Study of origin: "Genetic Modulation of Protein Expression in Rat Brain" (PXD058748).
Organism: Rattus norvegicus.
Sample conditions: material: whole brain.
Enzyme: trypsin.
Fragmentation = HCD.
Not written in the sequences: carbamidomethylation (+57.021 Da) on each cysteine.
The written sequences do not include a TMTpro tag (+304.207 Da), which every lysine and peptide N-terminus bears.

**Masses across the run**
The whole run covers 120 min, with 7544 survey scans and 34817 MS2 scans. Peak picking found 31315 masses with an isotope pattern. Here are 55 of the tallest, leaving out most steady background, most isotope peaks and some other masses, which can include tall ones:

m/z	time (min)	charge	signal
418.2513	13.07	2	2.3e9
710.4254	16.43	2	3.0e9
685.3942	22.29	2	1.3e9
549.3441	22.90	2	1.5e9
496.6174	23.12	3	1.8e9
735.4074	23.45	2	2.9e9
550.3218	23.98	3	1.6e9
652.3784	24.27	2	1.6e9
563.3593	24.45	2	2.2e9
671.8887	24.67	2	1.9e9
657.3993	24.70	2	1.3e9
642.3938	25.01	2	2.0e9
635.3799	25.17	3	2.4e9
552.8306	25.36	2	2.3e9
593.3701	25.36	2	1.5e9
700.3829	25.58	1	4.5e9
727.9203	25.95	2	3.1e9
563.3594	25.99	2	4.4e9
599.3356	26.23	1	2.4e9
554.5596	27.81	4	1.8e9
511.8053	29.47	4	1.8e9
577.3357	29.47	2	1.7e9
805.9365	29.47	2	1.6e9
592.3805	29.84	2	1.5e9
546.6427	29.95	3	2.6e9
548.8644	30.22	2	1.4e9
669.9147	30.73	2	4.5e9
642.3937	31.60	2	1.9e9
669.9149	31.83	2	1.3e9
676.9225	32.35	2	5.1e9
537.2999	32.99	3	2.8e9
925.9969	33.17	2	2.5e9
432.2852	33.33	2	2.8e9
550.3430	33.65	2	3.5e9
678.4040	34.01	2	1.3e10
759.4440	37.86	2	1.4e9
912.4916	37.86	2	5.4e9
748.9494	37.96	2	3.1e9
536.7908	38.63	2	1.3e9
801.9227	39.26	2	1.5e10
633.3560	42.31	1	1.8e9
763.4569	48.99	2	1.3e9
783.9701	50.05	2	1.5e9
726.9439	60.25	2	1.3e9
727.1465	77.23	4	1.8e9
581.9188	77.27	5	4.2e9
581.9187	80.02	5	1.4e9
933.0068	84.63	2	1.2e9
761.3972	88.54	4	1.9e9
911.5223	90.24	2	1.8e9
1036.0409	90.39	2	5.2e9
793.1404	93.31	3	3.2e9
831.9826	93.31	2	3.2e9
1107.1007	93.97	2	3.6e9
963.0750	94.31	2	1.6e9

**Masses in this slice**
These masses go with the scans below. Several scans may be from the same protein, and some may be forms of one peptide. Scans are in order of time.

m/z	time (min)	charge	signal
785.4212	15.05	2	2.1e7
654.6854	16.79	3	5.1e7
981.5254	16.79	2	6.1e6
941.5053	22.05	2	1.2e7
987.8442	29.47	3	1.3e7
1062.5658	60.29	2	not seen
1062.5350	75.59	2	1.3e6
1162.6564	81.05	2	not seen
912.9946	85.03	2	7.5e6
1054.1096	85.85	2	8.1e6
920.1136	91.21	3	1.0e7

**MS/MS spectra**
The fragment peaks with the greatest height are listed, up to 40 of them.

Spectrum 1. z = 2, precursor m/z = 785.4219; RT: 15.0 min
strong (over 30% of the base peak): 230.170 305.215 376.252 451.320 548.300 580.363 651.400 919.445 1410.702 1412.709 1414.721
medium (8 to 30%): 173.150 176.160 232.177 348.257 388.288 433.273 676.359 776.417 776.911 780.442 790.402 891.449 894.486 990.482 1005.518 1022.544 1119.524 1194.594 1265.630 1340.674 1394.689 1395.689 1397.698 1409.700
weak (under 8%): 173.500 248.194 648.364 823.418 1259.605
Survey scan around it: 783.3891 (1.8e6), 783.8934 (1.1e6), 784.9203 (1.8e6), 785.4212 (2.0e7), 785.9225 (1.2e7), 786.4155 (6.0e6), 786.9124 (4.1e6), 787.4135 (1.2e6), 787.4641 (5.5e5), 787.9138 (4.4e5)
Proposed peptide: AGDQNEAEK
Estimated confidence: secure
Peak assignments:
* 305.215 = cleaved tag
* 348.257 = a1
* 376.252 = b1
* 433.273 = b2
* 451.320 = y1
* 548.300 = b3
* 580.363 = y2
* 648.364 = a4
* 651.400 = y3
* 676.359 = b4
* 776.417 = precursor-H2O^2
* 776.911 = precursor-NH3^2
* 780.442 = y4
* 790.402 = b5
* 891.449 = a6
* 894.486 = y5
* 919.445 = b6
* 990.482 = b7
* 1005.518 = y6-NH3
* 1022.544 = y6
* 1119.524 = b8
* 1194.594 = y8

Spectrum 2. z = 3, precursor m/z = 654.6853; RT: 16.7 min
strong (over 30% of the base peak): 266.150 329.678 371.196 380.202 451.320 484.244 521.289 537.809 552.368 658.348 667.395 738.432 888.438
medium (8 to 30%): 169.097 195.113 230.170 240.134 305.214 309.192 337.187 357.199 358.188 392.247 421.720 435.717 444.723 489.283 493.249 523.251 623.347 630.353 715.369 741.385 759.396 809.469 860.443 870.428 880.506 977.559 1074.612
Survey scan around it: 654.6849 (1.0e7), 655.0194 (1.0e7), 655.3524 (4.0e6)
Proposed peptide: SEHTEPPAAADTK
Estimated confidence: secure
Peak assignments:
* 169.097 = int PA
* 195.113 = int PP
* 240.134 = int PAA
* 266.150 = int PPA
* 305.214 = cleaved tag
* 329.678 = b3^2
* 337.187 = int PPAA
* 371.196 = b4-H2O^2
* 380.202 = b4^2
* 392.247 = b1
* 435.717 = b5-H2O^2
* 444.723 = b5^2
* 451.320 = y1
* 484.244 = b6-H2O^2
* 489.283 = y7^2
* 493.249 = b6^2
* 521.289 = b2
* 523.251 = int PPAAAD
* 537.809 = y8^2
* 552.368 = y2
* 630.353 = a3
* 658.348 = b3
* 667.395 = y3
* 738.432 = y4
* 741.385 = b4-H2O
* 759.396 = b4
* 809.469 = y5
* 860.443 = a5
* 870.428 = b5-H2O
* 880.506 = y6
* 888.438 = b5
* 977.559 = y7
* 1074.612 = y8

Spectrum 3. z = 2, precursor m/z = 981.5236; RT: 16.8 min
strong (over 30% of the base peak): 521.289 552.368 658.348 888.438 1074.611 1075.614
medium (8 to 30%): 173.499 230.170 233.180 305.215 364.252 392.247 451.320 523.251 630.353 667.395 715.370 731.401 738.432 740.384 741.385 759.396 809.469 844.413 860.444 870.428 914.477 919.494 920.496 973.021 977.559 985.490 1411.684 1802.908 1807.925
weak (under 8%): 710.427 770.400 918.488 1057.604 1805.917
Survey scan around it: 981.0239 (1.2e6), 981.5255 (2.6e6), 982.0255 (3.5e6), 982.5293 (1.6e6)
Same neutral mass as scan 2, at another charge and at about the same time. Recurring here: scan 2's b5, y1, y2, y3, y4, y5, y7 and y8.
Proposed peptide: SEHTEPPAAADTK
Estimated confidence: secure
Peak assignments:
* 305.215 = cleaved tag
* 364.252 = a1
* 392.247 = b1
* 451.320 = y1
* 521.289 = b2
* 523.251 = int PPAAAD
* 552.368 = y2
* 630.353 = a3
* 658.348 = b3
* 667.395 = y3
* 731.401 = a4
* 738.432 = y4
* 741.385 = b4-H2O
* 759.396 = b4
* 809.469 = y5
* 860.444 = a5
* 870.428 = b5-H2O
* 888.438 = b5
* 977.559 = y7
* 985.490 = b6
* 1074.611 = y8

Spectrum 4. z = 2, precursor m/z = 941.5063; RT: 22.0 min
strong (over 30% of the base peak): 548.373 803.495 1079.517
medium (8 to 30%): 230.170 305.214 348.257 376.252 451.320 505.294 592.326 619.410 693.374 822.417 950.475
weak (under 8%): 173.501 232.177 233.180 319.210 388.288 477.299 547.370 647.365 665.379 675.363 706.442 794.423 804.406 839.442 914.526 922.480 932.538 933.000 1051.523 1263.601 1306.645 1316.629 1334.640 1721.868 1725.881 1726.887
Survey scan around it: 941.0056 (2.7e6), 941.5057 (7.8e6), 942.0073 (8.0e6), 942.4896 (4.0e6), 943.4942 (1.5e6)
Proposed peptide: AESTEQEPSAPK
Estimated confidence: secure
Peak assignments:
* 305.214 = cleaved tag
* 348.257 = a1
* 376.252 = b1
* 451.320 = y1
* 477.299 = a2
* 505.294 = b2
* 548.373 = y2
* 592.326 = b3
* 619.410 = y3
* 665.379 = a4
* 675.363 = b4-H2O
* 693.374 = b4
* 706.442 = y4
* 794.423 = a5
* 803.495 = y5
* 804.406 = b5-H2O
* 822.417 = b5
* 914.526 = y6-H2O
* 922.480 = a6
* 932.538 = y6
* 933.000 = precursor-NH3^2
* 950.475 = b6
* 1051.523 = a7
* 1079.517 = b7
* 1263.601 = b9
* 1306.645 = a10
* 1316.629 = b10-H2O
* 1334.640 = b10

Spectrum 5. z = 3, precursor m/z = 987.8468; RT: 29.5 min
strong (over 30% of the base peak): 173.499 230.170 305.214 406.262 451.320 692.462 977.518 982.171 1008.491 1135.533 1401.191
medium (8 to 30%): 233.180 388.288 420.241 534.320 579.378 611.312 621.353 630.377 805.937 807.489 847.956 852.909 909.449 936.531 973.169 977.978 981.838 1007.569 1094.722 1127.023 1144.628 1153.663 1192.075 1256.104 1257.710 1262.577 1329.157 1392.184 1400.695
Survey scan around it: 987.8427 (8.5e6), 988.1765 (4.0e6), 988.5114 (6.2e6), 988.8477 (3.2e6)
Proposed peptide: TQSSGQDGRPQEELHAEDLQK
Estimated confidence: secure
Peak assignments:
* 305.214 = cleaved tag
* 406.262 = b1
* 451.320 = y1
* 534.320 = b2
* 579.378 = y2
* 611.312 = b9^2
* 621.353 = b3
* 692.462 = y3
* 807.489 = y4
* 852.909 = b13^2
* 909.449 = b14^2
* 936.531 = y5
* 977.518 = y14^2
* 977.978 = b15^2
* 981.838 = precursor-H2O^3
* 982.171 = precursor-NH3^3
* 1007.569 = y6
* 1008.491 = b7
* 1127.023 = b18-NH3^2
* 1135.533 = b18^2
* 1144.628 = y7
* 1192.075 = b19^2
* 1256.104 = b20^2
* 1257.710 = y8

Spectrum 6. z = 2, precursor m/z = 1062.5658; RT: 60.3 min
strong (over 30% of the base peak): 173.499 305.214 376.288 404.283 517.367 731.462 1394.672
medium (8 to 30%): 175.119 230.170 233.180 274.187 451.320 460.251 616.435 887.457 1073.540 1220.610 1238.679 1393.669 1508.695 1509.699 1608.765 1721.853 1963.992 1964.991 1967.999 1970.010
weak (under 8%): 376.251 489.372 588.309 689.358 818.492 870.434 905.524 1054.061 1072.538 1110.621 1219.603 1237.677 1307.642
Proposed peptide: VLVDSSFGQPTTQGEVR
Estimated confidence: secure
Peak assignments:
* 175.119 = y1
* 274.187 = y2
* 305.214 = cleaved tag
* 376.288 = a1
* 404.283 = b1
* 460.251 = y4
* 489.372 = a2
* 517.367 = b2
* 588.309 = y5
* 616.435 = b3
* 689.358 = y6
* 731.462 = b4
* 818.492 = b5
* 870.434 = y8-NH3
* 887.457 = y8
* 905.524 = b6
* 1054.061 = precursor-NH3^2
* 1072.538 = y10
* 1073.540 = y10 iso1
* 1219.603 = y11
* 1237.677 = b9
* 1393.669 = y13
* 1508.695 = y14
* 1509.699 = y14 iso1

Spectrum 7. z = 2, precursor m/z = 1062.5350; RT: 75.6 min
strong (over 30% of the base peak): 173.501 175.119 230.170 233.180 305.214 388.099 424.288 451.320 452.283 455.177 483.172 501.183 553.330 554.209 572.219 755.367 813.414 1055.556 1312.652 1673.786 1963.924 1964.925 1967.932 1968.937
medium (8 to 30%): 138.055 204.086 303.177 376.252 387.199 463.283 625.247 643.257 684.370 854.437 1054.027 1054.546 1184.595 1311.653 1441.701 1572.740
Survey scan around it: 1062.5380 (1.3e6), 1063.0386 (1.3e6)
Proposed peptide: FTMEQESLVSTYTQR
Estimated confidence: secure
Peak assignments:
* 175.119 = y1
* 303.177 = y2
* 305.214 = cleaved tag
* 387.199 = y3-NH3
* 424.288 = a1
* 452.283 = b1
* 553.330 = b2
* 684.370 = b3
* 755.367 = y6
* 813.414 = b4
* 854.437 = y7
* 1054.027 = precursor-NH3^2
* 1054.546 = y9
* 1311.653 = y11
* 1312.652 = y11 iso1

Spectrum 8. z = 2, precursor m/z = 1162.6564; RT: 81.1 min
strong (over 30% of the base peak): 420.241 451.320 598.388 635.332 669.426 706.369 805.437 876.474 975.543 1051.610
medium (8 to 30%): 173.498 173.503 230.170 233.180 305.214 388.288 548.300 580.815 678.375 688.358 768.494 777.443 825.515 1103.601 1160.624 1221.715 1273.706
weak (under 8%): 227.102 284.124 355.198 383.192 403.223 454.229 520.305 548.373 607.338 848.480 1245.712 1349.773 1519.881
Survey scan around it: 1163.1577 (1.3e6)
Proposed peptide: DQSAVAVQGLPEGVAFK
Estimated confidence: secure
Peak assignments:
* 227.102 = int PE
* 284.124 = int PEG
* 305.214 = cleaved tag
* 383.192 = int PEGV
* 420.241 = b1
* 451.320 = y1
* 454.229 = int PEGVA
* 520.305 = a2
* 548.300 = b2
* 598.388 = y2
* 607.338 = a3
* 635.332 = b3
* 669.426 = y3
* 678.375 = a4
* 688.358 = b4-H2O
* 706.369 = b4
* 768.494 = y4
* 777.443 = a5
* 805.437 = b5
* 825.515 = y5
* 848.480 = a6
* 876.474 = b6
* 975.543 = b7
* 1051.610 = y7
* 1103.601 = b8
* 1160.624 = b9
* 1221.715 = y9
* 1245.712 = a10
* 1273.706 = b10
* 1349.773 = y10
* 1519.881 = y12

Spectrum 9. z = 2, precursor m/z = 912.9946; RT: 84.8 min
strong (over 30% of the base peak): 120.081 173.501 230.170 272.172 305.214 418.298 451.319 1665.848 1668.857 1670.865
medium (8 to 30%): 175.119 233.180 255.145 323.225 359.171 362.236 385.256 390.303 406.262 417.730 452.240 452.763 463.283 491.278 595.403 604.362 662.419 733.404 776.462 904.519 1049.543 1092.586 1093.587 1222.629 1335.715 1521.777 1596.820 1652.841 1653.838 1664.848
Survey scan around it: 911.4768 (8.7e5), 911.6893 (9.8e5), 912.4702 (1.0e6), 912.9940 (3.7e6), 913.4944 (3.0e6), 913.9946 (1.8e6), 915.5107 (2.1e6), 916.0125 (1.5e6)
Proposed peptide: GEIETSQMLFIPR
Estimated confidence: secure
Peak assignments:
* 120.081 = imm. F
* 175.119 = y1
* 255.145 = y2-NH3
* 272.172 = y2
* 305.214 = cleaved tag
* 362.236 = b1
* 385.256 = y3
* 463.283 = a2
* 491.278 = b2
* 604.362 = b3
* 733.404 = b4
* 1049.543 = b7
* 1092.586 = y9
* 1093.587 = y9 iso1

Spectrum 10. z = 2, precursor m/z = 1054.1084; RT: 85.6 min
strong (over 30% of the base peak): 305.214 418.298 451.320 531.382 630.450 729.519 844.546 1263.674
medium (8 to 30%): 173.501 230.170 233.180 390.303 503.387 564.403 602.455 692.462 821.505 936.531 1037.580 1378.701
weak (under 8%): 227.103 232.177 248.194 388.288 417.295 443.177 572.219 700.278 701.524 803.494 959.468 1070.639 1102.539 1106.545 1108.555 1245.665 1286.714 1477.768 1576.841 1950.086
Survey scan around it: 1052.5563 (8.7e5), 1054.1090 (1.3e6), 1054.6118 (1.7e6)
Proposed peptide: LLVVDPETDEQLK
Estimated confidence: secure
Peak assignments:
* 227.103 = int PE
* 305.214 = cleaved tag
* 390.303 = a1
* 418.298 = b1
* 443.177 = int DPET
* 451.320 = y1
* 503.387 = a2
* 531.382 = b2
* 564.403 = y2
* 572.219 = int PETDE
* 602.455 = a3
* 630.450 = b3
* 692.462 = y3
* 700.278 = int PETDEQ
* 701.524 = a4
* 729.519 = b4
* 803.494 = y4-H2O
* 821.505 = y4
* 844.546 = b5
* 936.531 = y5
* 1037.580 = y6
* 1070.639 = b7
* 1245.665 = y8-H2O
* 1263.674 = y8
* 1286.714 = b9
* 1378.701 = y9
* 1477.768 = y10
* 1576.841 = y11

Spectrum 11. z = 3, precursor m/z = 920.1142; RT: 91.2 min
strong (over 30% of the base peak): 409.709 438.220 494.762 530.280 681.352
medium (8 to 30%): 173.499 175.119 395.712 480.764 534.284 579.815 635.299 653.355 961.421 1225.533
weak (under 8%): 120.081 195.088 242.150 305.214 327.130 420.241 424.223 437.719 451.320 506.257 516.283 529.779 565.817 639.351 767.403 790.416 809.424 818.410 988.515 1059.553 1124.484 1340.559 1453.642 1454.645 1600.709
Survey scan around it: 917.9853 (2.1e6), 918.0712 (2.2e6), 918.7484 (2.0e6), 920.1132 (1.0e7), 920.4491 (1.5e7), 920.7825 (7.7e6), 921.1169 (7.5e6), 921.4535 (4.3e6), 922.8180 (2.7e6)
Proposed peptide: DNFHGLAVFLDTYPNDETTER
Estimated confidence: secure
Peak assignments:
* 120.081 = imm. F
* 175.119 = y1
* 195.088 = int HG
* 242.150 = int GLA
* 305.214 = cleaved tag
* 327.130 = int PND
* 409.709 = b4^2
* 420.241 = b1
* 438.220 = b5^2
* 494.762 = b6^2
* 506.257 = y4
* 530.280 = b7^2
* 534.284 = b2
* 579.815 = b8^2
* 635.299 = y5
* 653.355 = b9^2
* 681.352 = b3
* 767.403 = b11^2
* 790.416 = a4
* 818.410 = b4
* 961.421 = y8
* 988.515 = b6
* 1059.553 = b7
* 1124.484 = y9
* 1225.533 = y10
* 1340.559 = y11
* 1453.642 = y12
* 1454.645 = y12 iso1
* 1600.709 = y13

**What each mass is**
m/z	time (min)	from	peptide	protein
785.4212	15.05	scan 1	AGDQNEAEK	Nherf1
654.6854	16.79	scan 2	SEHTEPPAAADTK	Nherf1
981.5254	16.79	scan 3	SEHTEPPAAADTK	Nherf1
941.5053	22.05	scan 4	AESTEQEPSAPK	Cpsf1
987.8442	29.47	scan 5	TQSSGQDGRPQEELHAEDLQK	Pip5k1c
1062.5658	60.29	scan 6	VLVDSSFGQPTTQGEVR	Cpsf1
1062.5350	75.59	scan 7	FTMEQESLVSTYTQR	Sphkap
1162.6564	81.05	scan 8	DQSAVAVQGLPEGVAFK	Gtf2i
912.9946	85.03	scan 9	GEIETSQMLFIPR	Sphkap
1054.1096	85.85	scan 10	LLVVDPETDEQLK	Nherf1
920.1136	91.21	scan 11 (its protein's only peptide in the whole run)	DNFHGLAVFLDTYPNDETTER	Lman2 (rests on one peptide)

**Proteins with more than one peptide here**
- Scans 1, 2, 3 and 10: 3 peptides of Na(+)/H(+) exchange regulatory cofactor NHE-RF1 (Nherf1, Q9JJ19). These scans cover residues 88-100, 117-129 and 131-139 of its 356 residues.
- Scans 4 and 6: 2 peptides of Cleavage and polyadenylation specific factor 1 (Cpsf1, A0A0G2JYV2). These scans cover residues 549-560 and 813-829 of its 1484 residues.
- Scans 7 and 9: 2 peptides of A-kinase anchor protein SPHKAP (Sphkap, P0C6C0). These scans cover residues 328-340 and 511-525 of its 1683 residues.